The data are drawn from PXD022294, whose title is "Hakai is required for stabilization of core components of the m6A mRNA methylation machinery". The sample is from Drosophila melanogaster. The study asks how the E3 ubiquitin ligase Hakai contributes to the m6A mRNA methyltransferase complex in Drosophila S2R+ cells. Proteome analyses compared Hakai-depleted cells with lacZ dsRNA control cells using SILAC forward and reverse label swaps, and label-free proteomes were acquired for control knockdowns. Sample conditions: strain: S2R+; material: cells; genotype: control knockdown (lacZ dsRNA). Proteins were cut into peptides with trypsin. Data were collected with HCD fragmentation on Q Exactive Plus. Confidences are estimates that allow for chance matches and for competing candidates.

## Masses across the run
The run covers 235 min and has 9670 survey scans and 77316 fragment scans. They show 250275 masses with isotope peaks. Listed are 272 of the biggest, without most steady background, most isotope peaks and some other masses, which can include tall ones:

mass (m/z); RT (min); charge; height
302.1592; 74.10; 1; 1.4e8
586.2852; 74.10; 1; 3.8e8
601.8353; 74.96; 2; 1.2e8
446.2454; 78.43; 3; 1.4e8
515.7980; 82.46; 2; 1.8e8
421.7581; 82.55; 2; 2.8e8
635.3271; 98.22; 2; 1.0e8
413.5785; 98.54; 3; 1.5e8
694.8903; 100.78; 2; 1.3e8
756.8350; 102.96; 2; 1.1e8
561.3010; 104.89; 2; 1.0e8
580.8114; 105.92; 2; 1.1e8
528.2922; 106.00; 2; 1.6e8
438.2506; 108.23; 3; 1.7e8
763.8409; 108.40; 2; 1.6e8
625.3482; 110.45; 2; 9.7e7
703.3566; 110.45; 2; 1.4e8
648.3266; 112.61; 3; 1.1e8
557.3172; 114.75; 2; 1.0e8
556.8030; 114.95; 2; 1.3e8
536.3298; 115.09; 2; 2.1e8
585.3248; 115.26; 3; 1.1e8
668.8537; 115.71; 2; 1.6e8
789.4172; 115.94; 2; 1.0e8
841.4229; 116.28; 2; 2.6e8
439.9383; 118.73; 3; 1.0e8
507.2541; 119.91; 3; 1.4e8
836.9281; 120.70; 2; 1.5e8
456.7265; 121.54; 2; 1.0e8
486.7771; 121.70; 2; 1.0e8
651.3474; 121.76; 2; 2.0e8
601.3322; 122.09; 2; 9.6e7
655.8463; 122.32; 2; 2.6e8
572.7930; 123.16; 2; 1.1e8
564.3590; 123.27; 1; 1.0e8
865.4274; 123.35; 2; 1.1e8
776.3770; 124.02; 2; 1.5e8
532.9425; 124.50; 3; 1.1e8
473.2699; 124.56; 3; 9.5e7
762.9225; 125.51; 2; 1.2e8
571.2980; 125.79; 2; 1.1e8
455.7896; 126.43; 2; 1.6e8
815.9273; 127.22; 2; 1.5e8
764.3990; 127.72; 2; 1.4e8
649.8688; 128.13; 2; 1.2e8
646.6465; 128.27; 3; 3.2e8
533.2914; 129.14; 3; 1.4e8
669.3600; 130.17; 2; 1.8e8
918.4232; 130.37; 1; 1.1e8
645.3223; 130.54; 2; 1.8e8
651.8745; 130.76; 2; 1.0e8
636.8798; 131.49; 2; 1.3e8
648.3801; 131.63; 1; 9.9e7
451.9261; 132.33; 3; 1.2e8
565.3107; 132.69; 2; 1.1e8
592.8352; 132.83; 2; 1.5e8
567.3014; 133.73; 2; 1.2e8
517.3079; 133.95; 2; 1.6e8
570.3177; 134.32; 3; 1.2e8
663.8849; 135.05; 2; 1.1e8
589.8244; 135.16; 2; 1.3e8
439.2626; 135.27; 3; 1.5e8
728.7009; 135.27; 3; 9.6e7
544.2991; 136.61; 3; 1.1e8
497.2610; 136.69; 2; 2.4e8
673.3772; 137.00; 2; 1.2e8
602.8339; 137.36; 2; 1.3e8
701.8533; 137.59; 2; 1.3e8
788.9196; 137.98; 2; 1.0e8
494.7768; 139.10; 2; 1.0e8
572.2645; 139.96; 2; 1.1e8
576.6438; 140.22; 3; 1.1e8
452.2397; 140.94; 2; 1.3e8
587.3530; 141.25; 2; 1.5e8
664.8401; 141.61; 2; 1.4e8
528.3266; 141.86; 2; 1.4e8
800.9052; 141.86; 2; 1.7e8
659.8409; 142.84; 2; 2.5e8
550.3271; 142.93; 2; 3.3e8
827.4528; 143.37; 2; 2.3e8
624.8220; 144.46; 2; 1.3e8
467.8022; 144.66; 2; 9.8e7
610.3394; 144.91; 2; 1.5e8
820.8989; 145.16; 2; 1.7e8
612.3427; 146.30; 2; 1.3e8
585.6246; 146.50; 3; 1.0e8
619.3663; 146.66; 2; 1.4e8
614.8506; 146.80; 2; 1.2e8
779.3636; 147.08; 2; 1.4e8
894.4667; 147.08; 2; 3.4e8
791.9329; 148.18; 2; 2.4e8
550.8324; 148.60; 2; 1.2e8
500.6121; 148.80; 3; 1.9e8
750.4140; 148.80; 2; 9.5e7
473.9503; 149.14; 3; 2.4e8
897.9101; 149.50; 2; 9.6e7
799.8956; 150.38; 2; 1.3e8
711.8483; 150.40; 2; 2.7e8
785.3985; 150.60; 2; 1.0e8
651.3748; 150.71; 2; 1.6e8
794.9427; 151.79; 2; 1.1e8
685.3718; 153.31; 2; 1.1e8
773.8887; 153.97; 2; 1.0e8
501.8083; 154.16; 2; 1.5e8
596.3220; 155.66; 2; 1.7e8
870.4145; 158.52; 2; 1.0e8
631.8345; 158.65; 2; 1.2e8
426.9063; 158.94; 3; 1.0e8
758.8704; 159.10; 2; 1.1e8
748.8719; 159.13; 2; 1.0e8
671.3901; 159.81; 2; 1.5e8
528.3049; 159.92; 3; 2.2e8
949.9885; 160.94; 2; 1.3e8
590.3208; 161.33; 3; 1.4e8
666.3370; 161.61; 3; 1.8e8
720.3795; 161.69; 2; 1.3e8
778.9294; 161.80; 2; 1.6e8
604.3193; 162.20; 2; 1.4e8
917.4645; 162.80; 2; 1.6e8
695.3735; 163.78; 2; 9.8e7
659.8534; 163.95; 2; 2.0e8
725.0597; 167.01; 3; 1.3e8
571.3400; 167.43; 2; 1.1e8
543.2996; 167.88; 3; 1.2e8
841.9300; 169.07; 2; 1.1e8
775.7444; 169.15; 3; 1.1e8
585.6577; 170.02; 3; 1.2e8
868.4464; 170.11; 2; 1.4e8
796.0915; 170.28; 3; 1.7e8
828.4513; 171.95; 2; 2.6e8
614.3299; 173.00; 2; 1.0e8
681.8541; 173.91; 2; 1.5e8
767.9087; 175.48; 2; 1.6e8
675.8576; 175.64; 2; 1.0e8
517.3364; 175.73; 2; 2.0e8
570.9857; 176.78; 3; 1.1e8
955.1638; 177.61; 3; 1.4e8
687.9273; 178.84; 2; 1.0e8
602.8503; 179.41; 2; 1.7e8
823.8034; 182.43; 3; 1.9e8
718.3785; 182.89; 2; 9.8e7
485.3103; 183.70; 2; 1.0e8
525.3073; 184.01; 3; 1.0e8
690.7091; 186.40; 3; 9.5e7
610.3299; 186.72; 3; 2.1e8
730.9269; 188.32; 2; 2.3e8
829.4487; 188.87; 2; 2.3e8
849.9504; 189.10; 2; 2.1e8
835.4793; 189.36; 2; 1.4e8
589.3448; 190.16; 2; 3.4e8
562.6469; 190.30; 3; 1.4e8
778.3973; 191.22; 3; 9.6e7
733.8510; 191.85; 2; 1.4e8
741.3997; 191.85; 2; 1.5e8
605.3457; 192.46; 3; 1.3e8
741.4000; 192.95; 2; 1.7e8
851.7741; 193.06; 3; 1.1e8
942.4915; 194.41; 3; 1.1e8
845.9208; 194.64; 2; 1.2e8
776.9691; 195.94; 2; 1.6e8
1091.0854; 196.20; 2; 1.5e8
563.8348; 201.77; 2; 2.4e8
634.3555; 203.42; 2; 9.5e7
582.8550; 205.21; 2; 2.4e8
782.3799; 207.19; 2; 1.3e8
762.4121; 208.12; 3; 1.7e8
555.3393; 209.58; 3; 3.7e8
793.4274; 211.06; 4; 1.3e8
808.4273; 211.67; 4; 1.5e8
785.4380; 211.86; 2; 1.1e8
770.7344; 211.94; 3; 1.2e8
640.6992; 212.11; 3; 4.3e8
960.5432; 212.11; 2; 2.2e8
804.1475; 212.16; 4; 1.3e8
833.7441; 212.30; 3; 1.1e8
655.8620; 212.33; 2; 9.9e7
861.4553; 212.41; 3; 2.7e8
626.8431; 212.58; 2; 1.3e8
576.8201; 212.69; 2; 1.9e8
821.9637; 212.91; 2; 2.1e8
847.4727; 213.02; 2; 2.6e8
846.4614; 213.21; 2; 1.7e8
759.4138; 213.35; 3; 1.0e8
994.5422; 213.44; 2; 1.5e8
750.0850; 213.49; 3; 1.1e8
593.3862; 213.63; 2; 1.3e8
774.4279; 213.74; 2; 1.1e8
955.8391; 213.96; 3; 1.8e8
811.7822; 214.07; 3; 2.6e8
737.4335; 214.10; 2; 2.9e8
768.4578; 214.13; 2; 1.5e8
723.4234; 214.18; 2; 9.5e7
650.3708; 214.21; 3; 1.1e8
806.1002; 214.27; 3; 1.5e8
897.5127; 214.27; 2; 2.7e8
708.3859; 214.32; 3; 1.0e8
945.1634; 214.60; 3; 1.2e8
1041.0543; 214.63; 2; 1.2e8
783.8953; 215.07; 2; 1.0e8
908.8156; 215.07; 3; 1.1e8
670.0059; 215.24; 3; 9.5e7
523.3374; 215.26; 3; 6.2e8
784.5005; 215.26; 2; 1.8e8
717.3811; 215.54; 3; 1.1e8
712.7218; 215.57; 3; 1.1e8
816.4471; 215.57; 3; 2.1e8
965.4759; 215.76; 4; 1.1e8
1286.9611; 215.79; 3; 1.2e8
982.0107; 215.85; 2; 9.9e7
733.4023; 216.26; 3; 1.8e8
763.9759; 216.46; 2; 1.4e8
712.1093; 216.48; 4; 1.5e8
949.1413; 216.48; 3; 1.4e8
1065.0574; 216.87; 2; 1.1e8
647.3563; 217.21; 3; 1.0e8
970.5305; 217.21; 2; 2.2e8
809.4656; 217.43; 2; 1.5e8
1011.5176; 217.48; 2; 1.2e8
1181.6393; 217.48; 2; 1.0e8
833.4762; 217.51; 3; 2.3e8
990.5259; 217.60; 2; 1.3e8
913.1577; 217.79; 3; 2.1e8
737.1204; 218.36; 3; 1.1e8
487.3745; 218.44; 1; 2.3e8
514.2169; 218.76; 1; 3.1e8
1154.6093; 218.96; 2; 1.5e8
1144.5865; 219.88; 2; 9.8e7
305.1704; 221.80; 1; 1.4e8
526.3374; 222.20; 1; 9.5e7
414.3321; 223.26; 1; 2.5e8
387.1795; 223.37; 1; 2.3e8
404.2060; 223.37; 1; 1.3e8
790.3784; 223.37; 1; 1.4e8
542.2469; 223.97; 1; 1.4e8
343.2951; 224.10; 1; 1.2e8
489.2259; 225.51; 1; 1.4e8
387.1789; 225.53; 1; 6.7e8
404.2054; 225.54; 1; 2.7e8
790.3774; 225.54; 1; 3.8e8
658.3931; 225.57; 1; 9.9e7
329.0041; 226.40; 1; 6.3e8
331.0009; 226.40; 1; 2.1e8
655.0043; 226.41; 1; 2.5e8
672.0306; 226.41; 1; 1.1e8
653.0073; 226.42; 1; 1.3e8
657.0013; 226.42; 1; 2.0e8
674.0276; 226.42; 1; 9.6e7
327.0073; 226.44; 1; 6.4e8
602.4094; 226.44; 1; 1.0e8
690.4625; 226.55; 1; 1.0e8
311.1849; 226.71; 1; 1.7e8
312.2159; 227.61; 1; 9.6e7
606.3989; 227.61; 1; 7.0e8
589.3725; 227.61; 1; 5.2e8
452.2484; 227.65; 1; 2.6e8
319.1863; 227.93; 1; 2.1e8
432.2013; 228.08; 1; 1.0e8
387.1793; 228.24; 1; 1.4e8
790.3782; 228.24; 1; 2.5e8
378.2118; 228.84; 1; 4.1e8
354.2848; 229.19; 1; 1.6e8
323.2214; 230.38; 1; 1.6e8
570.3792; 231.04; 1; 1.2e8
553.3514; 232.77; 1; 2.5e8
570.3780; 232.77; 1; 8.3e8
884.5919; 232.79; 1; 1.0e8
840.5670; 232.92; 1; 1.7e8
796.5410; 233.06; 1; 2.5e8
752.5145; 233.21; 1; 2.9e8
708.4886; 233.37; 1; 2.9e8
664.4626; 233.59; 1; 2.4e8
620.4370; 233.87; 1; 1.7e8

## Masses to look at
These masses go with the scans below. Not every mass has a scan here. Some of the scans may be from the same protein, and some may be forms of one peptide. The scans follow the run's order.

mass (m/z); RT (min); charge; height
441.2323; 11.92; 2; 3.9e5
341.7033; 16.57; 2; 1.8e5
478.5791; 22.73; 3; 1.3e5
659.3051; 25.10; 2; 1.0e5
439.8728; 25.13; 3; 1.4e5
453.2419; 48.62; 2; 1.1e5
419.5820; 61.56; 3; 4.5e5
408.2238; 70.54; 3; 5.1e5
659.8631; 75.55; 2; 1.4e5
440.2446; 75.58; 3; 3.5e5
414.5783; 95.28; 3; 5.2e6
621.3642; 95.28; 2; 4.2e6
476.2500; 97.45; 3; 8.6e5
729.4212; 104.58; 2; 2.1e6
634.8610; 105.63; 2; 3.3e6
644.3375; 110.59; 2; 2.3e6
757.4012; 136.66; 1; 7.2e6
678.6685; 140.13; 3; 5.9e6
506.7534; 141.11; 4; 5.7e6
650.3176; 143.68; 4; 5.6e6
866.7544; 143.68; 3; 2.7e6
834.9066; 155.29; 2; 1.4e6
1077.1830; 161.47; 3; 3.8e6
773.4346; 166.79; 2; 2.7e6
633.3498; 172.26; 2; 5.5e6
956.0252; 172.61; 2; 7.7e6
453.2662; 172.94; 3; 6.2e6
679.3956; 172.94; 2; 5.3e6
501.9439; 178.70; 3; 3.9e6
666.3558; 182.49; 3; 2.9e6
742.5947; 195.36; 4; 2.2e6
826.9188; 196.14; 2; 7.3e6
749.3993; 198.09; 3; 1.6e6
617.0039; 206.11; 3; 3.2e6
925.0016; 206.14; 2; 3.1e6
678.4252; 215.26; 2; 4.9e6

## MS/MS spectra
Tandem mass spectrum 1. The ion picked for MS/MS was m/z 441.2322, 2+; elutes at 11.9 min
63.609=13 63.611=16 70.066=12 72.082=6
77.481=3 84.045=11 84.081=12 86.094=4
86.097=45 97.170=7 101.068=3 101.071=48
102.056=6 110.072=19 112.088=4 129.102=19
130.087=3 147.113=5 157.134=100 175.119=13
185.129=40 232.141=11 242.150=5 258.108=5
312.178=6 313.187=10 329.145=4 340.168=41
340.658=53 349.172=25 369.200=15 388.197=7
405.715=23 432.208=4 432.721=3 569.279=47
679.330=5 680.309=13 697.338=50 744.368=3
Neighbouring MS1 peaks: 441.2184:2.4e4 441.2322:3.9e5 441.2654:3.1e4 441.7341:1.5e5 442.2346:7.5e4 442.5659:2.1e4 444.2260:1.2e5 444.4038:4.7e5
Peaks accounted for: y1 +R at 175.119, y2 +G at 232.141, y3 +H at 369.200, y5 +EA at 569.279, y6 +Q at 697.338, y6 2+ at 349.172, y7 2+ +L at 405.715, b2 +AL at 185.129, b3 +Q at 313.187, y6-H2O at 679.330, y6-NH3 at 680.309, y6-H2O 2+ at 340.168, y6-NH3 2+ at 340.658, a2 at 157.134, precursor-NH3 2+ at 432.721, internal LQ at 242.150, internal QE at 258.108, internal QEA at 329.145, immonium E-H2O at 84.045, immonium L/I at 86.097, immonium Q at 101.071, immonium E at 102.056, immonium H at 110.072, immonium R-NH3 at 112.088
Best candidate: ALQEAHGR
P(correct): 99%

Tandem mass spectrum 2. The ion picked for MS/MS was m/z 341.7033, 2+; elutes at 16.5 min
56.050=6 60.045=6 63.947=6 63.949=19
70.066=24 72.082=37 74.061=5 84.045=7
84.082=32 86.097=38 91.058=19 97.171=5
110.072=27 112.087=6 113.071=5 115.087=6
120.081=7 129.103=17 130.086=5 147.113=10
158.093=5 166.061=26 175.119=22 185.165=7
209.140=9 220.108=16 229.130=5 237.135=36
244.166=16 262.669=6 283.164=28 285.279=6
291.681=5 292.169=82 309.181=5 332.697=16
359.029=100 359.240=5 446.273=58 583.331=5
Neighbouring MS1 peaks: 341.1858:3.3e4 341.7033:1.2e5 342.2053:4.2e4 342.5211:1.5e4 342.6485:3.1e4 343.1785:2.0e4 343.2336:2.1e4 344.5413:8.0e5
Peaks accounted for: no ion series assigned
Best candidate: unassigned

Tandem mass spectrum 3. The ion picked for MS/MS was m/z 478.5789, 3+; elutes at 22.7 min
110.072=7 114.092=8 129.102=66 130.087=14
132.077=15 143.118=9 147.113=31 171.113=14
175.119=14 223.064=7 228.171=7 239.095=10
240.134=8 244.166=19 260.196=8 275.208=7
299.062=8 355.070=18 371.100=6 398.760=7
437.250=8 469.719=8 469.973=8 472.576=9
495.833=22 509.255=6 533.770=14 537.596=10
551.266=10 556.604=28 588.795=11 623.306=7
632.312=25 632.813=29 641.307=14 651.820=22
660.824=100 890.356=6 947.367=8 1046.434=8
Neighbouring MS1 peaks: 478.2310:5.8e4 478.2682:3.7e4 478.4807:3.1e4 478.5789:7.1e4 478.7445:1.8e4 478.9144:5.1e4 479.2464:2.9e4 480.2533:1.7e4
Peaks accounted for: y1 +K at 147.113, y2 +K at 275.208, y10 2+ at 588.795, y11 2+ +S at 632.312, y12 2+ +G at 660.824, b2 +LG at 171.113, y1-H2O at 129.102, y1-NH3 at 130.087, y11-H2O 2+ at 623.306, y12-H2O 2+ at 651.820, b3-H2O at 240.134, a2 at 143.118, precursor-H2O 3+ at 472.576, internal VK at 228.171, y11 2+ M+1 at 632.813
Best candidate: LGSSERDAEDVKK
P(correct): 90%

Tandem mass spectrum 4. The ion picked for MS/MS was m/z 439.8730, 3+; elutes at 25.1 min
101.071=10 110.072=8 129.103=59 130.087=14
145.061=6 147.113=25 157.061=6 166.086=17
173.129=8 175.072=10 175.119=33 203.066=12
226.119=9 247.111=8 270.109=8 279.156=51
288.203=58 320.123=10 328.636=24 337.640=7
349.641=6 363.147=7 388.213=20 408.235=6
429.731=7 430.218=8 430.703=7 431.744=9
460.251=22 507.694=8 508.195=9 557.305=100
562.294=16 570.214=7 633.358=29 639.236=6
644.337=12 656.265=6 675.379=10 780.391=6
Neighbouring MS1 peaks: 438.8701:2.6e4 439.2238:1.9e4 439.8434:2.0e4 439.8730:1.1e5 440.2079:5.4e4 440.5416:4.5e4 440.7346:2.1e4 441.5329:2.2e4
Peaks accounted for: y1 +R at 175.119, y2 +L at 288.203, y4 +GD at 460.251, y5 +P at 557.305, y5 2+ at 279.156, y6 +S at 644.337, b6 2+ at 337.640, b2-H2O at 226.119, b5-NH3 at 570.214, b6-H2O at 656.265, b6-H2O 2+ at 328.636, internal SS-H2O at 157.061, internal SS at 175.072, internal PGD at 270.109
Best candidate: DKDNNSSPGDLR
P(correct): 90%

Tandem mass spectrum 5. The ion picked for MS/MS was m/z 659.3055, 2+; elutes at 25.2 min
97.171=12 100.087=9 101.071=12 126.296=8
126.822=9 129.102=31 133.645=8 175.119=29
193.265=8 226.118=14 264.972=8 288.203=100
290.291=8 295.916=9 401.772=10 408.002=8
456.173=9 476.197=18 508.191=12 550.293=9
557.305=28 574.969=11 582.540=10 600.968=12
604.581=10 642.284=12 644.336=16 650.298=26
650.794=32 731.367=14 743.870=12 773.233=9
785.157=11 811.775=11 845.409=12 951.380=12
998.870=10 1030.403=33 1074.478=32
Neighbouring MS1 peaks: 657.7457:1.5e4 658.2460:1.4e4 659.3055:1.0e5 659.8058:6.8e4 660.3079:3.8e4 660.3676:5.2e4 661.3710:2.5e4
Same neutral mass as scan 4, at another charge and at about the same time. Recurring here: scan 4's y1, y2, y5 and y6.
Peaks accounted for: y1 +R at 175.119, y2 +L at 288.203, y5 +PGD at 557.305, y6 +S at 644.336, y7 +S at 731.367, y8 +N at 845.409, y10 +DN at 1074.478, b10 at 1030.403, b2-H2O at 226.118, b4-NH3 at 456.173, precursor-H2O 2+ at 650.298, precursor-NH3 2+ at 650.794
Best candidate: DKDNNSSPGDLR
P(correct): 98%

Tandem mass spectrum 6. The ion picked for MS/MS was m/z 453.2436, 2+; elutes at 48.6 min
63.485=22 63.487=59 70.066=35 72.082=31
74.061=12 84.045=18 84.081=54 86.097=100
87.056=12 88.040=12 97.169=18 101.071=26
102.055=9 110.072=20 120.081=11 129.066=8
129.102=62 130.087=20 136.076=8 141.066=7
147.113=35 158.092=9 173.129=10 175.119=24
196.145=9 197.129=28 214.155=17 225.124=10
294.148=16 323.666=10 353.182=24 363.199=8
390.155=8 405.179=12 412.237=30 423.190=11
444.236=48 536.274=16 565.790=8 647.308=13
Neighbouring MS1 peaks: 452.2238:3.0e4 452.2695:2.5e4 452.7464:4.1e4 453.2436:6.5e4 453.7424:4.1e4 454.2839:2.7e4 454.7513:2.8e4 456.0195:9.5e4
Peaks accounted for: y1 +K at 147.113, y2 +M[+15.9949] at 294.148, y3 +E at 423.190, y4 +I at 536.274, y1-H2O at 129.102, y1-NH3 at 130.087, y3-H2O at 405.179, y5-NH3 at 647.308, y5-H2O 2+ at 323.666, b2-NH3 at 225.124, b3-NH3 at 353.182, a1 at 101.071, a2 at 214.155, precursor-H2O 2+ at 444.236, immonium E-H2O at 84.045, immonium K-NH3 at 84.081, immonium L/I at 86.097, immonium E at 102.055
Best candidate: QLQIEM[+15.9949]K
P(correct): 85%

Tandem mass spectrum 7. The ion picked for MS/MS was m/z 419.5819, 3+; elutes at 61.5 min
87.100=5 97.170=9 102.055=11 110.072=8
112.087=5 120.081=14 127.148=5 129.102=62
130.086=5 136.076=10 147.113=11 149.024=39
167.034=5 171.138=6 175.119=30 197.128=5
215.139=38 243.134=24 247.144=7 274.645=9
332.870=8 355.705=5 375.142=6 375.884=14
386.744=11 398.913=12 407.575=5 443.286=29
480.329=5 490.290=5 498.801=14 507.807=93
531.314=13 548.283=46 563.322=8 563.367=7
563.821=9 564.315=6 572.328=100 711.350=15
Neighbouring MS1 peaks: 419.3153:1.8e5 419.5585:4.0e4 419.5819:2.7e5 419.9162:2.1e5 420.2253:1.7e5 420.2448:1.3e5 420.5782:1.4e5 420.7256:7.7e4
Peaks accounted for: y1 +R at 175.119, y6 2+ at 386.744, y7 2+ +I at 443.286, y8 2+ +E at 507.807, y9 2+ +E at 572.328, b2 +LE at 243.134, y8-H2O 2+ at 498.801, y9-H2O 2+ at 563.322, a2 at 215.139, immonium E at 102.055, immonium R-NH3 at 112.087, y9-H2O 2+ M+1 at 563.821
Best candidate: LEEIKEAIRR
P(correct): 85%
Alternative assignments: LEEIRERLAK (15%)
The evidence is split between these peptides.

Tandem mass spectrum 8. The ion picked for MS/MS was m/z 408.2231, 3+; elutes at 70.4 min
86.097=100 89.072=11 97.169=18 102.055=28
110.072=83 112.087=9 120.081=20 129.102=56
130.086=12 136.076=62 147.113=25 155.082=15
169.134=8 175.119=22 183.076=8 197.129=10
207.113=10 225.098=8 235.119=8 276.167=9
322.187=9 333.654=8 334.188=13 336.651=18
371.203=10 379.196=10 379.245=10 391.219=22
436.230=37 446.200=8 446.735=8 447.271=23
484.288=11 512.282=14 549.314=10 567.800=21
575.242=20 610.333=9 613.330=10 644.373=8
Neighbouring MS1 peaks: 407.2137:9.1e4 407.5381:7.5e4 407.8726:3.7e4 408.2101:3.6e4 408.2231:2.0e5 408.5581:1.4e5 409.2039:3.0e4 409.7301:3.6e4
Peaks accounted for: y1 +K at 147.113, y3 +SH at 371.203, y4 +L at 484.288, y5 +E at 613.330, b2 +HP at 235.119, b3 +V at 334.188, b4 +L at 447.271, b5 +Y at 610.333, y1-H2O at 129.102, y1-NH3 at 130.086, internal PV-CO at 169.134, internal PV at 197.129, internal SH at 225.098, immonium L/I at 86.097, immonium E at 102.055, immonium H at 110.072, immonium Y at 136.076
Best candidate: HPVLYELSHK
P(correct): 99%

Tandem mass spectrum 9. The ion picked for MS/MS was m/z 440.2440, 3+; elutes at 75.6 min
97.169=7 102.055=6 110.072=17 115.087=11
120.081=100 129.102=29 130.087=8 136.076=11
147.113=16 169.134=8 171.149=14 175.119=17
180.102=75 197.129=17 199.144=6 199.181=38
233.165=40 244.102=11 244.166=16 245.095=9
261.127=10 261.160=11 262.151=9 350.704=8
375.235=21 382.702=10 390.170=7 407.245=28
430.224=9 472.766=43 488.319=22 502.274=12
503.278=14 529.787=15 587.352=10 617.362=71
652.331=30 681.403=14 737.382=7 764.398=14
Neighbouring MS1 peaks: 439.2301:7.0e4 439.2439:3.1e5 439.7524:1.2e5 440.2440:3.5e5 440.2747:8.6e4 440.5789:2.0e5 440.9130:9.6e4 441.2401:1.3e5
Peaks accounted for: y1 +K at 147.113, y2 +P at 244.166, y5 +SQK at 587.352, y8 2+ +PM[+15.9949]I at 472.766, y9 2+ +N at 529.787, b2 +FL at 261.160, y1-H2O at 129.102, y1-NH3 at 130.087, a2 at 233.165, immonium F at 120.081
Best candidate: FLNPM[+15.9949]ISQKPK
P(correct): 99%
Further peaks fit a co-eluting peptide: LM[+15.9949]EILSR [z=2] - y1 at 175.119, b2 at 261.127, y2 at 262.151, y3 at 375.235, b3 at 390.170, y4 at 488.319, y5 at 617.362, y6 at 764.398

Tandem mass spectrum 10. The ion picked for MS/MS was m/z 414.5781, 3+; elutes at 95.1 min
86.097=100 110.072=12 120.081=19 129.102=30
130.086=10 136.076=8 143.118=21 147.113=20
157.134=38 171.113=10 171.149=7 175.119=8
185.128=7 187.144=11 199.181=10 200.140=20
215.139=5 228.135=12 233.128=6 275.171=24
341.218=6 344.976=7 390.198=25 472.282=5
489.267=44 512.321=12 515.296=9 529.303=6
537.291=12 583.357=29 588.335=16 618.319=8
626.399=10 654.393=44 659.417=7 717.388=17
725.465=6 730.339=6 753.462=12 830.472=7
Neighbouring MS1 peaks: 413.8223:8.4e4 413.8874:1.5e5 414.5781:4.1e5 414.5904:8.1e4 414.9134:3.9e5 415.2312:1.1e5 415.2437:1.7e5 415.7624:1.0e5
Peaks accounted for: y1 +K at 147.113, y3 +GA at 275.171, y4 +D at 390.198, y5 +V at 489.267, y6 +V at 588.335, b4 at 512.321, b5 +A at 583.357, b6 +A at 654.393, b7 +V at 753.462, y1-H2O at 129.102, y1-NH3 at 130.086, y2-H2O at 200.140, a6 at 626.399, a7 at 725.465, internal AV-CO at 143.118, internal AV at 171.113, internal AAVV at 341.218, immonium L/I at 86.097
Best candidate: LRIEAAVVDGAK
P(correct): 99%

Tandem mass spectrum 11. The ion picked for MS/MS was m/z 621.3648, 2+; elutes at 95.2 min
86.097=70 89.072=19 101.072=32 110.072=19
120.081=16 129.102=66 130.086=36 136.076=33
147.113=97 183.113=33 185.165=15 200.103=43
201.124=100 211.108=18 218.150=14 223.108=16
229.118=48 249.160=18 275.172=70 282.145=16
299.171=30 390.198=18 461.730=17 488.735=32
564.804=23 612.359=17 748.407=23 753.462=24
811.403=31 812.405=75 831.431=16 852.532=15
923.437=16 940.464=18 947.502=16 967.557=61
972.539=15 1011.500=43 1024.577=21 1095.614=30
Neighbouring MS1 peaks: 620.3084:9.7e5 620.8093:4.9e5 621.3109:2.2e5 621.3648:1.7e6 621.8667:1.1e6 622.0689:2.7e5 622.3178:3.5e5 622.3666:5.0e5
The same neutral mass as scan 10, in a different charge state and at about the same time. The peaks in common include that scan's b7, y1, y3 and y4.
Peaks accounted for: y1 +K at 147.113, y2 +A at 218.150, y3 +G at 275.172, y4 +D at 390.198, y10 at 972.539, b7 at 753.462, b8 +V at 852.532, b9 +D at 967.557, b10 +G at 1024.577, b11 +A at 1095.614, y1-H2O at 129.102, y1-NH3 at 130.086, y2-NH3 at 201.124, precursor-H2O 2+ at 612.359, immonium L/I at 86.097
Best candidate: LRIEAAVVDGAK
P(correct): 99%

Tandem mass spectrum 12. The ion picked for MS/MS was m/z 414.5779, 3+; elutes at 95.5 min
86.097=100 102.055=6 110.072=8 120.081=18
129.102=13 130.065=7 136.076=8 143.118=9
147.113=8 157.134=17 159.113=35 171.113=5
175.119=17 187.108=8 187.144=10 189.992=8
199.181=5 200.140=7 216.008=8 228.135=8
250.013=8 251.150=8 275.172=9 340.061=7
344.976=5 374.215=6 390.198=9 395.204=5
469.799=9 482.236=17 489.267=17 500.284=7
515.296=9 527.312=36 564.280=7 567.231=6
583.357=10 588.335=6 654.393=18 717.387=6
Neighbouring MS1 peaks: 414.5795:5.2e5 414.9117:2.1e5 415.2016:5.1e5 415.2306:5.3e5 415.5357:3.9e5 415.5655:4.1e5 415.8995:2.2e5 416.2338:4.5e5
The same precursor as scan 10 and at about the same time. The peaks in common include scan 10's b5, b6, y1, y3, y4, y5 and y6.
Peaks accounted for: y1 +K at 147.113, y3 +GA at 275.172, y4 +D at 390.198, y5 +V at 489.267, y6 +V at 588.335, b5 at 583.357, b6 +A at 654.393, y1-H2O at 129.102, y2-H2O at 200.140, immonium L/I at 86.097, immonium E at 102.055
Best candidate: LRIEAAVVDGAK
P(correct): 99%

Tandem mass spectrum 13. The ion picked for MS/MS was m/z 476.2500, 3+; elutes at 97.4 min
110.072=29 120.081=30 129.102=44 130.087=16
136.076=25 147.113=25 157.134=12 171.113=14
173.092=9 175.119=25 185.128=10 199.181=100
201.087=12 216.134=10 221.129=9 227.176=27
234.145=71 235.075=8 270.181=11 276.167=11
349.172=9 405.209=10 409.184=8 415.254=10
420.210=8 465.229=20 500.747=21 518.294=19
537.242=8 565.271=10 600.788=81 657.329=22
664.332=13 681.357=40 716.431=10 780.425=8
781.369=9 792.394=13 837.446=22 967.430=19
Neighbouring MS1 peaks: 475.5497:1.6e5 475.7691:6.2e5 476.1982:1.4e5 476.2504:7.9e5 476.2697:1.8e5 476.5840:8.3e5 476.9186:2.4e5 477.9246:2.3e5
Peaks accounted for: y1 +K at 147.113, y2 +S at 234.145, y3 +D at 349.172, y4 +A at 420.210, y6 +ML at 664.332, y7 +Q at 792.394, y8 2+ +H at 465.229, y9 2+ +A at 500.747, y10 2+ +E at 565.271, y11 2+ +A at 600.788, y12 2+ +L at 657.329, b2 +LL at 227.176, y1-H2O at 129.102, y1-NH3 at 130.087, y2-H2O at 216.134, a2 at 199.181, internal LA-CO at 157.134, internal AE-CO at 173.092, internal LA at 185.128, internal AE at 201.087, internal AEAH at 409.184, immonium H at 110.072
Best candidate: LLAEAHQMLADSK
P(correct): 99%
Further peaks fit a co-eluting peptide: LGVYIETR [z=2] - b2 at 171.113, y1 at 175.119, b3 at 270.181, y2 at 276.167, y3 at 405.209, y4 at 518.294, y5 at 681.357, y6 at 780.425, y7 at 837.446

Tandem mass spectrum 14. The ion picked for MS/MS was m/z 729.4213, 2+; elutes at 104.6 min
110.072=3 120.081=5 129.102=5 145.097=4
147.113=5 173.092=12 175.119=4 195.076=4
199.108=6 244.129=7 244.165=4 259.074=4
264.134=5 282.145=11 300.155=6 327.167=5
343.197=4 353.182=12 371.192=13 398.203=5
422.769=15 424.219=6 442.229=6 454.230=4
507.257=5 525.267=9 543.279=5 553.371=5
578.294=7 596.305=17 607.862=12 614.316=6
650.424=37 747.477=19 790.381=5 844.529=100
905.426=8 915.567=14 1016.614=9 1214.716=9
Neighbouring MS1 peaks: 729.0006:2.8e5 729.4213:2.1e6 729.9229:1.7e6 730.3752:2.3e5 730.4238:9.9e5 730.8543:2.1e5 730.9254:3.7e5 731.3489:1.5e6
Peaks accounted for: y1 +K at 147.113, y5 at 553.371, y6 +P at 650.424, y7 +P at 747.477, y8 +P at 844.529, y8 2+ at 422.769, y9 +A at 915.567, y10 +T at 1016.614, y12 +PT at 1214.716, y12 2+ at 607.862, b2 +TA at 173.092, b3 +A at 244.129, b5 +PT at 442.229, b6 +T at 543.279, b7 +A at 614.316, y1-H2O at 129.102, b5-H2O at 424.219, b6-H2O at 525.267, b7-H2O at 596.305, a2 at 145.097, internal PT at 199.108, internal PTT-H2O at 282.145, internal PTT at 300.155, internal APTT at 371.192
Best candidate: TAAPTTAPPPPPVLK
P(correct): 99%

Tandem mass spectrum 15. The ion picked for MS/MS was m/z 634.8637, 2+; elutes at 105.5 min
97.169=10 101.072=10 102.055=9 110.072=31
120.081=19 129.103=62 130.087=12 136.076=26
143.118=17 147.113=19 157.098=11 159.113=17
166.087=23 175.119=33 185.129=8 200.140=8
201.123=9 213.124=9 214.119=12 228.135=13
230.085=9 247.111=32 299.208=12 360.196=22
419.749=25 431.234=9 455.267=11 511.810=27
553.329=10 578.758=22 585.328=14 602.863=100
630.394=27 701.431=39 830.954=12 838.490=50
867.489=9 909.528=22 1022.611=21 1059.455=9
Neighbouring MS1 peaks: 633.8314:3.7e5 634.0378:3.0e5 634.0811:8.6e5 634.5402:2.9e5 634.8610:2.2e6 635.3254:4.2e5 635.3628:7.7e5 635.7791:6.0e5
Peaks accounted for: no ion series assigned
Best candidate: no confident match

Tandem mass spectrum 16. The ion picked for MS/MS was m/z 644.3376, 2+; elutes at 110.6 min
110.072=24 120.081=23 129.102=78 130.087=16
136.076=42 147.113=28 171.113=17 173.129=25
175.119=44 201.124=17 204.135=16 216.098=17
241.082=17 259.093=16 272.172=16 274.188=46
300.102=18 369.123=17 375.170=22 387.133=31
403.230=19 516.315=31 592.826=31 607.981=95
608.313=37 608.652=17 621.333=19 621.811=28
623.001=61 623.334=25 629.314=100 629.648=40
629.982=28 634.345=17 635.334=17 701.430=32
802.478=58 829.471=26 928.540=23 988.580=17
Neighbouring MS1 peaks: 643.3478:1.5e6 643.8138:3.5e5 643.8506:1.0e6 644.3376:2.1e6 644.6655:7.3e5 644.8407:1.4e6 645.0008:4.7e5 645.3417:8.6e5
Peaks accounted for: y1 +R at 175.119, y2 +V at 274.188, y3 +E at 403.230, y4 +L at 516.315, y6 +GK at 701.430, y7 +T at 802.478, y9 +SV at 988.580, b2 +C[+125.0477]A at 300.102, b3 +S at 387.133, b3-H2O at 369.123, precursor-H2O 2+ at 635.334
Best candidate: C[+125.0477]ASVTGKLEVR
P(correct): 99%

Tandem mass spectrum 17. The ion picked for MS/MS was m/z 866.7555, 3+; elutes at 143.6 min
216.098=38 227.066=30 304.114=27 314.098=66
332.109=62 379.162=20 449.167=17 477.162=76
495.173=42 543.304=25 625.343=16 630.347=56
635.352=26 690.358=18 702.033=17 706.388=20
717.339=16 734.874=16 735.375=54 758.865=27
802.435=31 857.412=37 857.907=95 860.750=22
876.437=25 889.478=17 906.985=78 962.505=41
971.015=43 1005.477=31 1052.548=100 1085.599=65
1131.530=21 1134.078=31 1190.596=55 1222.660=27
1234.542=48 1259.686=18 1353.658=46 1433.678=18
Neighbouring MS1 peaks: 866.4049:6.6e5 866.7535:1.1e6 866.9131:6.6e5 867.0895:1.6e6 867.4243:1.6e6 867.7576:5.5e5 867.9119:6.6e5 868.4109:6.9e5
Peaks accounted for: y7 at 889.478, y9 +PV at 1085.599, y9 2+ at 543.304, y10 +H at 1222.660, y15 2+ at 906.985, y16 2+ +Q at 971.015, y17 2+ +Y at 1052.548, y18 2+ +Y at 1134.078, b3 +[+42.0106]-SDS at 332.109, b4 +Y at 495.173, y16-NH3 2+ at 962.505, b2-H2O at 227.066, b3-H2O at 314.098, b4-H2O at 477.162, a3 at 304.114, precursor-H2O 3+ at 860.750
Best candidate: [+42.0106]-SDSYYQGEYIKHPVLYELSHK
P(correct): 90%

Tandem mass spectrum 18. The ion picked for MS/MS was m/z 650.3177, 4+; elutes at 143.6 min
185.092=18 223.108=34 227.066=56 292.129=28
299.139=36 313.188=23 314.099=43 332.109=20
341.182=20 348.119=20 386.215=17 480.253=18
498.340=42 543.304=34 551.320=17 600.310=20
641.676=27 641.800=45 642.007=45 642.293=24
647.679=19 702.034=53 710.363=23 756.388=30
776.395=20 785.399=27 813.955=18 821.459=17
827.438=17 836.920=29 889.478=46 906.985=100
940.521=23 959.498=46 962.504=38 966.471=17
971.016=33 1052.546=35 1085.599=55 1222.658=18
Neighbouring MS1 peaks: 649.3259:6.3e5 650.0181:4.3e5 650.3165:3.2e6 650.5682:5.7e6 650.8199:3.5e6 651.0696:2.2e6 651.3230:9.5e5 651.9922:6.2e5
Same neutral mass as scan 17, in a different charge state and at about the same time. Recurring here: that scan's b3, y7, y9, y9 2+, y10, y15 2+, y16 2+ and y17 2+.
Peaks accounted for: y6 at 776.395, y7 +L at 889.478, y9 +PV at 1085.599, y9 2+ at 543.304, y10 +H at 1222.658, y13 2+ +YIK at 813.955, y15 2+ +GE at 906.985, y16 2+ +Q at 971.016, y16 3+ at 647.679, y17 2+ +Y at 1052.546, y17 3+ at 702.034, y18 3+ +Y at 756.388, y19 3+ +S at 785.399, b3 +[+42.0106]-SDS at 332.109, y16-NH3 2+ at 962.504, b2-H2O at 227.066, b3-H2O at 314.099, internal YQ at 292.129
Best candidate: [+42.0106]-SDSYYQGEYIKHPVLYELSHK
P(correct): 99%

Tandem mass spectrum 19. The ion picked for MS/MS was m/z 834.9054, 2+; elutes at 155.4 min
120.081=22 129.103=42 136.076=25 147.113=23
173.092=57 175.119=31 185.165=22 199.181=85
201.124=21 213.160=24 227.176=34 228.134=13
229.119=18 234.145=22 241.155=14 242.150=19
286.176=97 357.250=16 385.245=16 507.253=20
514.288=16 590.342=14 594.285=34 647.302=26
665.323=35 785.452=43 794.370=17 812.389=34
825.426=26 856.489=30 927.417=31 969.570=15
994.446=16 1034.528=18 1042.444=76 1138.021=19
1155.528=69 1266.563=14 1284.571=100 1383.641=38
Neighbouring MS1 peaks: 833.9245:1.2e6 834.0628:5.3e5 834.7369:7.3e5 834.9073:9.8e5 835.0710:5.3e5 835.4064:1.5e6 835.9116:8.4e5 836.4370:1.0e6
Peaks accounted for: y1 +R at 175.119, y5 at 507.253, y6 +S at 594.285, y7 +A at 665.323, y8 +F at 812.389, y9 +D at 927.417, y10 +D at 1042.444, y11 +L at 1155.528, y12 +E at 1284.571, y13 +V at 1383.641, b2 +TA at 173.092, b3 +L at 286.176, b4 +V at 385.245, b5 +E at 514.288, y12-H2O at 1266.563, a4 at 357.250, internal LV-CO at 185.165, internal VE-CO at 201.124, internal LV at 213.160, internal VE at 229.119, immonium F at 120.081
Best candidate: TALVELDDFASGTSSR
P(correct): 99%

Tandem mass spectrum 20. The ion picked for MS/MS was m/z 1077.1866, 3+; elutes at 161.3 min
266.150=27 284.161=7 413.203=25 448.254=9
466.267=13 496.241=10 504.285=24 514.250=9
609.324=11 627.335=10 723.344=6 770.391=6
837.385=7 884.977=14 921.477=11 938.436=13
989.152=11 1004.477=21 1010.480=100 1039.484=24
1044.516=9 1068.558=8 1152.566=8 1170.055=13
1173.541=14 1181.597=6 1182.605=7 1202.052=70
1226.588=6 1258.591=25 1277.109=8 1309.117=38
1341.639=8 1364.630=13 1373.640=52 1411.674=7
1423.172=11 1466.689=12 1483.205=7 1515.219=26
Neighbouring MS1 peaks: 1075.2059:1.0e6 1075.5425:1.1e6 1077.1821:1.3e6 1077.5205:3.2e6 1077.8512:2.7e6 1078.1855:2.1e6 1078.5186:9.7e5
Peaks accounted for: no ion series assigned
Best candidate: not identified

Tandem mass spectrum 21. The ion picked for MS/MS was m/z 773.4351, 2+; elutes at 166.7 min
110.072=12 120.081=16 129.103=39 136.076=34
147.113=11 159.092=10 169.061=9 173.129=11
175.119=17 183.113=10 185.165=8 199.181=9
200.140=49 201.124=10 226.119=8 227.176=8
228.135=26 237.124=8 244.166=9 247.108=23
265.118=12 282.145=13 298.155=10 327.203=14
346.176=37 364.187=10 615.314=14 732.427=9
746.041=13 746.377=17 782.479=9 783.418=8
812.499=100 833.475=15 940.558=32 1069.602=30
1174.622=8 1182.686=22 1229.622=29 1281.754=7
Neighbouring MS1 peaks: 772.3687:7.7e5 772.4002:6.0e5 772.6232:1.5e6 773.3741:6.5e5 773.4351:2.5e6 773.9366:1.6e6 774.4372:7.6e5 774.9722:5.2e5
Peaks accounted for: y1 +R at 175.119, y8 at 812.499, y9 +Q at 940.558, y10 +E at 1069.602, y11 +L at 1182.686, y12 +V at 1281.754, b2 +YT at 265.118, b3 +V at 364.187, b2-H2O at 247.108, b3-H2O at 346.176, a2 at 237.124, internal TV-CO at 173.129, internal TV-H2O at 183.113, internal IL-CO at 199.181, internal TV at 201.124, internal QP at 226.119, internal IL at 227.176, internal GGI at 228.135, immonium Y at 136.076
Best candidate: YTVLEQPGGISILR
P(correct): 90%

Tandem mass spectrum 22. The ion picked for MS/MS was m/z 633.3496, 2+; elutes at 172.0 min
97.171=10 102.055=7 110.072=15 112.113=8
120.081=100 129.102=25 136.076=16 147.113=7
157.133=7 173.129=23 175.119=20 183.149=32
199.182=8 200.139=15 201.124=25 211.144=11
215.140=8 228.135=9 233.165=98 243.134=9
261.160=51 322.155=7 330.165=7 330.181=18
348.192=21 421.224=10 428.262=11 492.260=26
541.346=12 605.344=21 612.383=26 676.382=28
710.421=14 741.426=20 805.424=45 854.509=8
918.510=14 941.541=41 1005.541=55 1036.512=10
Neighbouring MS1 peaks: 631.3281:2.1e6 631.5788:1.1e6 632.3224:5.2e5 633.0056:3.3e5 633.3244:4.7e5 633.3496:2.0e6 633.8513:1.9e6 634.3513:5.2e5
Peaks accounted for: y1 +R at 175.119, y2 +M[+15.9949] at 322.155, y3 +V at 421.224, y4 +A at 492.260, y5 +I at 605.344, y6 +A at 676.382, y7 +E at 805.424, y8 +L at 918.510, y9 +S at 1005.541, b2 +FL at 261.160, b3 +S at 348.192, y4-CH4SO at 428.262, y5-CH4SO at 541.346, y6-CH4SO at 612.383, y7-CH4SO at 741.426, y8-CH4SO at 854.509, y9-CH4SO at 941.541, b3-H2O at 330.181, a2 at 233.165, internal LS-CO at 173.129, internal LS at 201.124, internal LE-CO at 215.140, internal LE at 243.134, internal SLE at 330.165, immonium E at 102.055, immonium F at 120.081
Best candidate: FLSLEAIAVM[+15.9949]R
P(correct): 99%

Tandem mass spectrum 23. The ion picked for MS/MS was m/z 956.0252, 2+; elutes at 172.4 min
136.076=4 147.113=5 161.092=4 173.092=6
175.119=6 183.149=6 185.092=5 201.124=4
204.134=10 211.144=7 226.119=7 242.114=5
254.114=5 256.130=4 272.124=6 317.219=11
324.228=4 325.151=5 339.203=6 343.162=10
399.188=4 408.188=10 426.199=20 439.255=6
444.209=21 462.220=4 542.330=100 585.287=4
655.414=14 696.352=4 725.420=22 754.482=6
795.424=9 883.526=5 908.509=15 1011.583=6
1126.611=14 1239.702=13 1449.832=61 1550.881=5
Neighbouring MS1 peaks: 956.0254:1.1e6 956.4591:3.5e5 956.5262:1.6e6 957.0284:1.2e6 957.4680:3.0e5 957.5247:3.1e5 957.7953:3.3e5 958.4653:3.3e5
Peaks accounted for: y1 +K at 147.113, y2 +G at 204.134, y3 +L at 317.219, y5 +PQ at 542.330, y6 +I at 655.414, y7 +V at 754.482, y8 +E at 883.526, y9 +Q at 1011.583, y10 +D at 1126.611, y11 +L at 1239.702, y13 +PI at 1449.832, y13 2+ at 725.420, y14 +T at 1550.881, b2 +AT at 173.092, b5 +STT at 462.220, b3-H2O at 242.114, b4-H2O at 343.162, b5-H2O at 444.209, internal PI-CO at 183.149, internal PI at 211.144, internal PQ at 226.119, internal PIL at 324.228, internal IPQ at 339.203, internal PILD at 439.255
Best candidate: ATSTTPILDQEVIPQLGK
P(correct): 99%

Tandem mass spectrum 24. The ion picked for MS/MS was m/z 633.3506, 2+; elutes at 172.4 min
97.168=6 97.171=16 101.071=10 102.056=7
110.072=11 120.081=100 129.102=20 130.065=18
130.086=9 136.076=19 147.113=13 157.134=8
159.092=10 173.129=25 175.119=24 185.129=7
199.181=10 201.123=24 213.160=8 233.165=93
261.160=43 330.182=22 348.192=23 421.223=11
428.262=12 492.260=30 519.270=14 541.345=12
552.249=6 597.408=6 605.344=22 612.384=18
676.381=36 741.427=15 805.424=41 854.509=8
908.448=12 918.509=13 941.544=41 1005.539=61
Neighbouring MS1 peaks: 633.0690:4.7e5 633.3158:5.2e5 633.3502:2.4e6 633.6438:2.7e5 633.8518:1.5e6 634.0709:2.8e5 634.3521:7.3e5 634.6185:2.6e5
Same precursor as scan 22 and at about the same time. Shared peaks include scan 22's y1, y3, y4, y5, y6, y7, y8 and y9.
Peaks accounted for: y1 +R at 175.119, y3 +VM[+15.9949] at 421.223, y4 +A at 492.260, y5 +I at 605.344, y6 +A at 676.381, y7 +E at 805.424, y8 +L at 918.509, y9 +S at 1005.539, b2 +FL at 261.160, b3 +S at 348.192, y4-CH4SO at 428.262, y5-CH4SO at 541.345, y6-CH4SO at 612.384, y7-CH4SO at 741.427, y8-CH4SO at 854.509, y9-CH4SO at 941.544, b3-H2O at 330.182, a2 at 233.165, internal AI-CO at 157.134, internal LS-CO at 173.129, internal AI at 185.129, internal LS at 201.123, immonium E at 102.056, immonium F at 120.081
Best candidate: FLSLEAIAVM[+15.9949]R
P(correct): 99%

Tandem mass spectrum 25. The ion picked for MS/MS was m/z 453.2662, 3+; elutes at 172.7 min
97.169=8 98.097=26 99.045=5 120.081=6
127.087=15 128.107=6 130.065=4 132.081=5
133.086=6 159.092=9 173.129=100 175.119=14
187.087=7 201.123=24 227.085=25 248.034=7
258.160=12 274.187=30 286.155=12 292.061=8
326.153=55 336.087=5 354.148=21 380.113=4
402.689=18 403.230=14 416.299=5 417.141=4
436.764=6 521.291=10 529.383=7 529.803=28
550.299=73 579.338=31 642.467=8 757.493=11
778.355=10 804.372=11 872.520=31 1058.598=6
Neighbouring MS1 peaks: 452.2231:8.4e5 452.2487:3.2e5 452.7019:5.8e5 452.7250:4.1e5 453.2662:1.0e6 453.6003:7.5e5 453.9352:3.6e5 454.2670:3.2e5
Peaks accounted for: y3 +LRK at 416.299, y4 +L at 529.383, y5 +L at 642.467, y6 +D at 757.493, y7 +D at 872.520, y7 2+ at 436.764, y8 +W at 1058.598, y8 2+ at 529.803, y9 2+ +V at 579.338, b2 +SI at 201.123, y8-NH3 2+ at 521.291, a2 at 173.129, internal VW-CO at 258.160, internal VW at 286.155, internal WDD at 417.141, immonium W at 159.092
Best candidate: SIVWDDLLLRK
P(correct): 99%

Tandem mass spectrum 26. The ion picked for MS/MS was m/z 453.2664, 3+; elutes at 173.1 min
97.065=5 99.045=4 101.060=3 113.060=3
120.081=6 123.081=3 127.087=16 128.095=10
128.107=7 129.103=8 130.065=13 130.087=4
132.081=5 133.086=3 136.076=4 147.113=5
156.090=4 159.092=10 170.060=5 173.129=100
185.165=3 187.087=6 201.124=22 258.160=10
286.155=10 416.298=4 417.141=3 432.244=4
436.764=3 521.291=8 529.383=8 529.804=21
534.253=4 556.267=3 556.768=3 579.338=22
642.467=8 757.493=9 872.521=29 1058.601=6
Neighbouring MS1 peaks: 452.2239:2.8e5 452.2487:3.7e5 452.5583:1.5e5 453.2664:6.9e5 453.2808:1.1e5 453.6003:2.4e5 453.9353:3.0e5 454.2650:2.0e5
The same precursor as scan 25 and at about the same time. The peaks in common include scan 25's y4, y5, y6, y7, y7 2+, y8, y8 2+ and y9 2+.
Peaks accounted for: y1 +K at 147.113, y3 +LR at 416.298, y4 +L at 529.383, y5 +L at 642.467, y6 +D at 757.493, y7 +D at 872.521, y7 2+ at 436.764, y8 +W at 1058.601, y8 2+ at 529.804, y9 2+ +V at 579.338, b2 +SI at 201.124, y1-H2O at 129.103, y1-NH3 at 130.087, y8-NH3 2+ at 521.291, a2 at 173.129, internal VW-CO at 258.160, internal VW at 286.155, internal WDD at 417.141, immonium W at 159.092
Best candidate: SIVWDDLLLRK
P(correct): 99%

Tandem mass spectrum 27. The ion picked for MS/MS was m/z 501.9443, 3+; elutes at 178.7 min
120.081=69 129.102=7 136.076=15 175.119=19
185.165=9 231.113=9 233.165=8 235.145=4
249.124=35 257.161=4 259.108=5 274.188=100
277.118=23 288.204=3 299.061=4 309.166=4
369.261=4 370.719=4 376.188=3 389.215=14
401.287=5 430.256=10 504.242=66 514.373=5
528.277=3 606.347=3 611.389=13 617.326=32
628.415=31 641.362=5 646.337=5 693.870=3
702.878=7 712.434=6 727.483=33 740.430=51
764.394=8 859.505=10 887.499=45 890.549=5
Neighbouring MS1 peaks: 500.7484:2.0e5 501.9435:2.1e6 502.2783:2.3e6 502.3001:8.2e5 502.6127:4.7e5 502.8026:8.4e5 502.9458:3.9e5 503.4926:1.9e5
Peaks accounted for: y1 +R at 175.119, y2 +V at 274.188, y3 +D at 389.215, y4 +D at 504.242, y5 +I at 617.326, y5 2+ at 309.166, y6 +F at 764.394, y10 2+ at 646.337, y11 2+ +L at 702.878, b3 +VLR at 369.261, b5 +LE at 611.389, b6 +E at 740.430, b6 2+ at 370.719, b7 +F at 887.499, y2-NH3 at 257.161, y11-H2O 2+ at 693.870, b4-NH3 2+ at 233.165, a2 at 185.165, a6 at 712.434, a7 at 859.505, internal EF-CO at 249.124, internal EF-H2O at 259.108, internal EF at 277.118, internal FID at 376.188, internal RLEE at 528.277, immonium F at 120.081
Best candidate: VLRLEEFIDDVR
P(correct): 99%

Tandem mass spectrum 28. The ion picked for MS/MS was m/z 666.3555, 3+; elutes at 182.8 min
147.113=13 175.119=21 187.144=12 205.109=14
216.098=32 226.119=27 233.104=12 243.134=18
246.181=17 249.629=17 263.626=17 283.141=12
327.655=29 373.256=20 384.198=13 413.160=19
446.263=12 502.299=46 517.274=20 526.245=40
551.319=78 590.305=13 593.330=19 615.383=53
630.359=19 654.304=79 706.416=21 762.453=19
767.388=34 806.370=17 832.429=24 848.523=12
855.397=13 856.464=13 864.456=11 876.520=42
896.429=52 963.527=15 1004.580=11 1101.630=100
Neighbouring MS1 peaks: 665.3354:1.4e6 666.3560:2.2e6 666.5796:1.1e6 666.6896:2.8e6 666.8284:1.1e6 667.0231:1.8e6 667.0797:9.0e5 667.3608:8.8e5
Peaks accounted for: y1 +K at 147.113, y2 +V at 246.181, y4 +AE at 446.263, y5 +F at 593.330, y6 +L at 706.416, y8 +GL at 876.520, y9 +Q at 1004.580, y10 +P at 1101.630, y10 2+ at 551.319, b4 at 413.160, b5 +L at 526.245, b5 2+ at 263.626, b6 +Q at 654.304, b6 2+ at 327.655, b7 +L at 767.388, b7 2+ at 384.198, b8 +E at 896.429, b6-CH4SO at 590.305, b8-CH4SO at 832.429, internal PQ at 226.119, internal LE at 243.134, internal PQG at 283.141
Best candidate: HGM[+15.9949]ALQLEPQGLLFAEVK
P(correct): 99%

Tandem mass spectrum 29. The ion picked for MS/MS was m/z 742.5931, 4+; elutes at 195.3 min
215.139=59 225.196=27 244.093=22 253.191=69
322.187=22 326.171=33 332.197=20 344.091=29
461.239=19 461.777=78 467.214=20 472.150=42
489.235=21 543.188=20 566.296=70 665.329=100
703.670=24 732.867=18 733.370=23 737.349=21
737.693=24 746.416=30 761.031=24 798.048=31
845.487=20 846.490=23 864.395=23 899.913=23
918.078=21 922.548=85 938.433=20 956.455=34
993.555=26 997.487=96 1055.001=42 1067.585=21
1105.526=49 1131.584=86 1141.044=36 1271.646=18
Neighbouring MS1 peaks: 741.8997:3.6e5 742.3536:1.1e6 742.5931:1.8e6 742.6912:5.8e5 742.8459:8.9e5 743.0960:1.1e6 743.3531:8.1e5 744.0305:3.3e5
Peaks accounted for: no ion series assigned
Best candidate: not identified

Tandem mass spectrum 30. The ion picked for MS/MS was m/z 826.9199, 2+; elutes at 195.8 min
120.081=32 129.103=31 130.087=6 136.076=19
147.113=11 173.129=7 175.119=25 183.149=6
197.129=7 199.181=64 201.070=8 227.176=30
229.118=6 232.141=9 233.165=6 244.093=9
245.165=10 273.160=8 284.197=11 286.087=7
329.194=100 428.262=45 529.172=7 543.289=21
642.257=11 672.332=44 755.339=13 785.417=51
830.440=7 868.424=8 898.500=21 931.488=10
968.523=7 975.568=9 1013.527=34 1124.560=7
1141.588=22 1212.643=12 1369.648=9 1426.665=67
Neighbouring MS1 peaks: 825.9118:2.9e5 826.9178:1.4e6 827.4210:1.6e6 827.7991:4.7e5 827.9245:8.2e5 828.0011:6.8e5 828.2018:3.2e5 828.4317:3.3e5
Peaks accounted for: y1 +R at 175.119, y2 +G at 232.141, y3 +P at 329.194, y4 +V at 428.262, y5 +D at 543.289, y6 +E at 672.332, y7 +L at 785.417, y8 +L at 898.500, y9 +D at 1013.527, y10 +Q at 1141.588, y11 +C[+125.0477] at 1369.648, y12 +G at 1426.665, b2 +LL at 227.176, b3 +G at 284.197, b6 +C[+125.0477]QD at 755.339, b7 +L at 868.424, y10-NH3 at 1124.560, a2 at 199.181, internal VP at 197.129, internal DL at 229.118, internal QD at 244.093, internal GC[+125.0477] at 286.087, internal GC[+125.0477]QD at 529.172
Best candidate: LLGC[+125.0477]QDLLEDVPGR
P(correct): 99%

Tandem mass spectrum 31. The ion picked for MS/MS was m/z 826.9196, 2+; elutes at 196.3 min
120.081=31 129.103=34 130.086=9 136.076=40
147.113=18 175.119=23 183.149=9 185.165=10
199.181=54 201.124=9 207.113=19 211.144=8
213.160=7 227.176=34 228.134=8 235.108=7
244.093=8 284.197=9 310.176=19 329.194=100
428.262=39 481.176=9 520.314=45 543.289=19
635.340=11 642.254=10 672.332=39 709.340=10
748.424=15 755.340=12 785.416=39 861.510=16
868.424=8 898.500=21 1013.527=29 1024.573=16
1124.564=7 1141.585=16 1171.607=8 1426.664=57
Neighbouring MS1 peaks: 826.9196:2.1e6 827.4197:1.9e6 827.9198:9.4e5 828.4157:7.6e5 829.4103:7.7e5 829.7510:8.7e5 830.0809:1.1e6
The same precursor as scan 30 and at about the same time. Recurring here: scan 30's y4, y5, y6, y7, y8, y9, y10 and y12.
Peaks accounted for: y1 +R at 175.119, y3 +PG at 329.194, y4 +V at 428.262, y5 +D at 543.289, y6 +E at 672.332, y7 +L at 785.416, y8 +L at 898.500, y9 +D at 1013.527, y10 +Q at 1141.585, y12 +GC[+125.0477] at 1426.664, b2 +LL at 227.176, b3 +G at 284.197, b6 +C[+125.0477]QD at 755.340, b7 +L at 868.424, y10-NH3 at 1124.564, a2 at 199.181, internal QD at 244.093
Best candidate: LLGC[+125.0477]QDLLEDVPGR
P(correct): 99%

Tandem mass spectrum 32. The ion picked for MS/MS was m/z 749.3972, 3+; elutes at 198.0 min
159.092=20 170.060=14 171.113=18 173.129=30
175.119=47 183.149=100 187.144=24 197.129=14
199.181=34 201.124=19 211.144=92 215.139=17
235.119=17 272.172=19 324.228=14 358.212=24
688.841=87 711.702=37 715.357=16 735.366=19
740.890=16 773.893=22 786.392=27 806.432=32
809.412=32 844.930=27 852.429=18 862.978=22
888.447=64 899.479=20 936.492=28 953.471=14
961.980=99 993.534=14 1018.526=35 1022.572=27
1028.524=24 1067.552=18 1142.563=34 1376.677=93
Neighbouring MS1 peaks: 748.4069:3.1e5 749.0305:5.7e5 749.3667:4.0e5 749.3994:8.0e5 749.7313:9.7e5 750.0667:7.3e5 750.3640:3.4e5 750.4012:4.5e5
Peaks accounted for: y1 +R at 175.119, y5 at 715.357, y6 +A at 786.392, y7 +I at 899.479, y8 +E at 1028.524, y9 +N at 1142.563, y11 +PH at 1376.677, y11 2+ at 688.841, y13 2+ +GL at 773.893, y14 2+ +A at 809.412, y15 2+ +A at 844.930, y16 2+ +S at 888.447, y17 2+ +F at 961.980, y18 2+ +I at 1018.526, y19 3+ +P at 711.702, b2 +IP at 211.144, b3 +I at 324.228, y17-NH3 2+ at 953.471, a2 at 183.149, internal GL at 171.113, internal PH at 235.119, internal PIF at 358.212
Best candidate: IPIFSAAGLPHNEIAAQIC[+125.0477]R
P(correct): 99%

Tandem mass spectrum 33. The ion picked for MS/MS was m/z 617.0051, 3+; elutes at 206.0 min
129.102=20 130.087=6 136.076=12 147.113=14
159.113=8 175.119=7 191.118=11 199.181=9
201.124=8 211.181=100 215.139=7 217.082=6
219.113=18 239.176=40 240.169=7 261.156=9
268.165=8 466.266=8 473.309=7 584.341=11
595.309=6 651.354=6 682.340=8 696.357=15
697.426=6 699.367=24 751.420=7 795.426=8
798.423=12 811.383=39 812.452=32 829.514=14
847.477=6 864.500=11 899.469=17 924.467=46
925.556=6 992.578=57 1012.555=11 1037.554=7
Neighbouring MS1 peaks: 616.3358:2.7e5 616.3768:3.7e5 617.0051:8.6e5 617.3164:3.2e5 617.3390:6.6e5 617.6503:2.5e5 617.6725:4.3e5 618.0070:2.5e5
Peaks accounted for: y1 +K at 147.113, y4 +GYV at 466.266, y5 +E at 595.309, y6 +T at 696.357, y7 +D at 811.383, y8 +L at 924.467, y9 +L at 1037.554, b6 at 699.367, b7 +L at 812.452, y1-H2O at 129.102, y1-NH3 at 130.087, b6-NH3 at 682.340, b7-NH3 at 795.426, a2 at 201.124, immonium Y at 136.076
Best candidate: DLKLDNLLLDTEGYVK
P(correct): 99%

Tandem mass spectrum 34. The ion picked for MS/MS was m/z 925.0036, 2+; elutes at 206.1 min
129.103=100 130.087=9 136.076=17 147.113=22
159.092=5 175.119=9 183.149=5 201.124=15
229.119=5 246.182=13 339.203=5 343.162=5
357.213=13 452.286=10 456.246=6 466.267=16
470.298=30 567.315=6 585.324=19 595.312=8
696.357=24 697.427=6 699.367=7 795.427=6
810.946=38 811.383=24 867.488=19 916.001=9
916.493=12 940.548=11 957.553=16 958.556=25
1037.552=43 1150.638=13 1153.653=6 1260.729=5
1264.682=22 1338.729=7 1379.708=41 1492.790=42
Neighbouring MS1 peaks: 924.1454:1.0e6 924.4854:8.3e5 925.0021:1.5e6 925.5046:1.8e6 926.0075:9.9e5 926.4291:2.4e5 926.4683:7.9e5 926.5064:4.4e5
The same neutral mass as scan 33, at another charge and at about the same time. The peaks in common include that scan's b6, y1, y4, y5, y6, y7 and y9.
Peaks accounted for: y1 +K at 147.113, y2 +V at 246.182, y4 +GY at 466.267, y5 +E at 595.312, y6 +T at 696.357, y7 +D at 811.383, y9 +LL at 1037.552, y10 +L at 1150.638, y11 +N at 1264.682, y12 +D at 1379.708, y13 +L at 1492.790, y14 2+ +K at 810.946, y15 2+ +L at 867.488, b2 +DL at 229.119, b3 +K at 357.213, b4 +L at 470.298, b5 +D at 585.324, b6 +N at 699.367, b10 at 1153.653, y1-H2O at 129.103, y1-NH3 at 130.087, b3-H2O at 339.203, b4-H2O at 452.286, b5-H2O at 567.315, b7-NH3 at 795.427, a2 at 201.124, precursor-H2O 2+ at 916.001, precursor-NH3 2+ at 916.493, internal LDN at 343.162, internal LDNL at 456.246, immonium Y at 136.076
Best candidate: DLKLDNLLLDTEGYVK
P(correct): 99%

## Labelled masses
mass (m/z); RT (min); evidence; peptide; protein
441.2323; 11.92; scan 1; ALQEAHGR; Pkn
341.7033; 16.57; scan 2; unassigned; -
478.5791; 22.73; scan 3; LGSSERDAEDVKK; Pkn
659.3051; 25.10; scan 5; DKDNNSSPGDLR; Pkn
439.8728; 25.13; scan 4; DKDNNSSPGDLR; Pkn
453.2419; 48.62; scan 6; QLQIEM[+15.9949]K; Pkn
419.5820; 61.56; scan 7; LEEIKEAIRR; Pkn
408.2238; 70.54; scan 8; HPVLYELSHK; Pkn
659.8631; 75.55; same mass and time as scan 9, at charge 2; FLNPM[+15.9949]ISQKPK; Pkn
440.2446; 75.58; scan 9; FLNPM[+15.9949]ISQKPK; Pkn
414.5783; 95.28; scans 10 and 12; LRIEAAVVDGAK; Pkn
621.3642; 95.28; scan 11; LRIEAAVVDGAK; Pkn
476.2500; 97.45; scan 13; LLAEAHQMLADSK; Pkn
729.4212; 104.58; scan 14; TAAPTTAPPPPPVLK; Pkn
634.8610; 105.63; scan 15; unassigned; -
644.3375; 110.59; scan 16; C[+125.0477]ASVTGKLEVR; Pkn
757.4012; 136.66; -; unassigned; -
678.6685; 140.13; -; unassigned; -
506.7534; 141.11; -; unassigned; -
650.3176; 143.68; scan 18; [+42.0106]-SDSYYQGEYIKHPVLYELSHK; Pkn
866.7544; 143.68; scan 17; [+42.0106]-SDSYYQGEYIKHPVLYELSHK; Pkn
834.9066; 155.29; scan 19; TALVELDDFASGTSSR; Gpo1
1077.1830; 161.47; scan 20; unassigned; -
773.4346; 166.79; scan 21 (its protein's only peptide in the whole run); YTVLEQPGGISILR; Lar (rests on one peptide)
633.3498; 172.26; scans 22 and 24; FLSLEAIAVM[+15.9949]R; Pkn
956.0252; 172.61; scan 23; ATSTTPILDQEVIPQLGK; Pkn
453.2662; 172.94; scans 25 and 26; SIVWDDLLLRK; Pkn
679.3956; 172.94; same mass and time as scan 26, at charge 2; SIVWDDLLLRK; Pkn
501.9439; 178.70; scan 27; VLRLEEFIDDVR; Pkn
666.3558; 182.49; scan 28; HGM[+15.9949]ALQLEPQGLLFAEVK; Pkn
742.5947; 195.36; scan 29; unassigned; -
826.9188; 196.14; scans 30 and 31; LLGC[+125.0477]QDLLEDVPGR; Pkn
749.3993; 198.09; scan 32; IPIFSAAGLPHNEIAAQIC[+125.0477]R; Vha55
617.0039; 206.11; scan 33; DLKLDNLLLDTEGYVK; Pkn
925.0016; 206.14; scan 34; DLKLDNLLLDTEGYVK; Pkn
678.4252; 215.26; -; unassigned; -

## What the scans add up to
- Scans 1, 3, 4, 5, 6, 7, 8, 9, 10, 11, 12, 13, 14, 16, 17, 18, 22, 23, 24, 25, 26, 27, 28, 30, 31, 33 and 34: 19 peptides of Serine/threonine-protein kinase N (Pkn, A1Z7T0). These scans cover residues 2-22, 38-47, 162-168, 188-200, 263-274, 291-298, 373-397, 401-412, 492-532, 704-736, 988-1003, 1085-1095, 1106-1118 and 1124-1134 of its 1190 residues.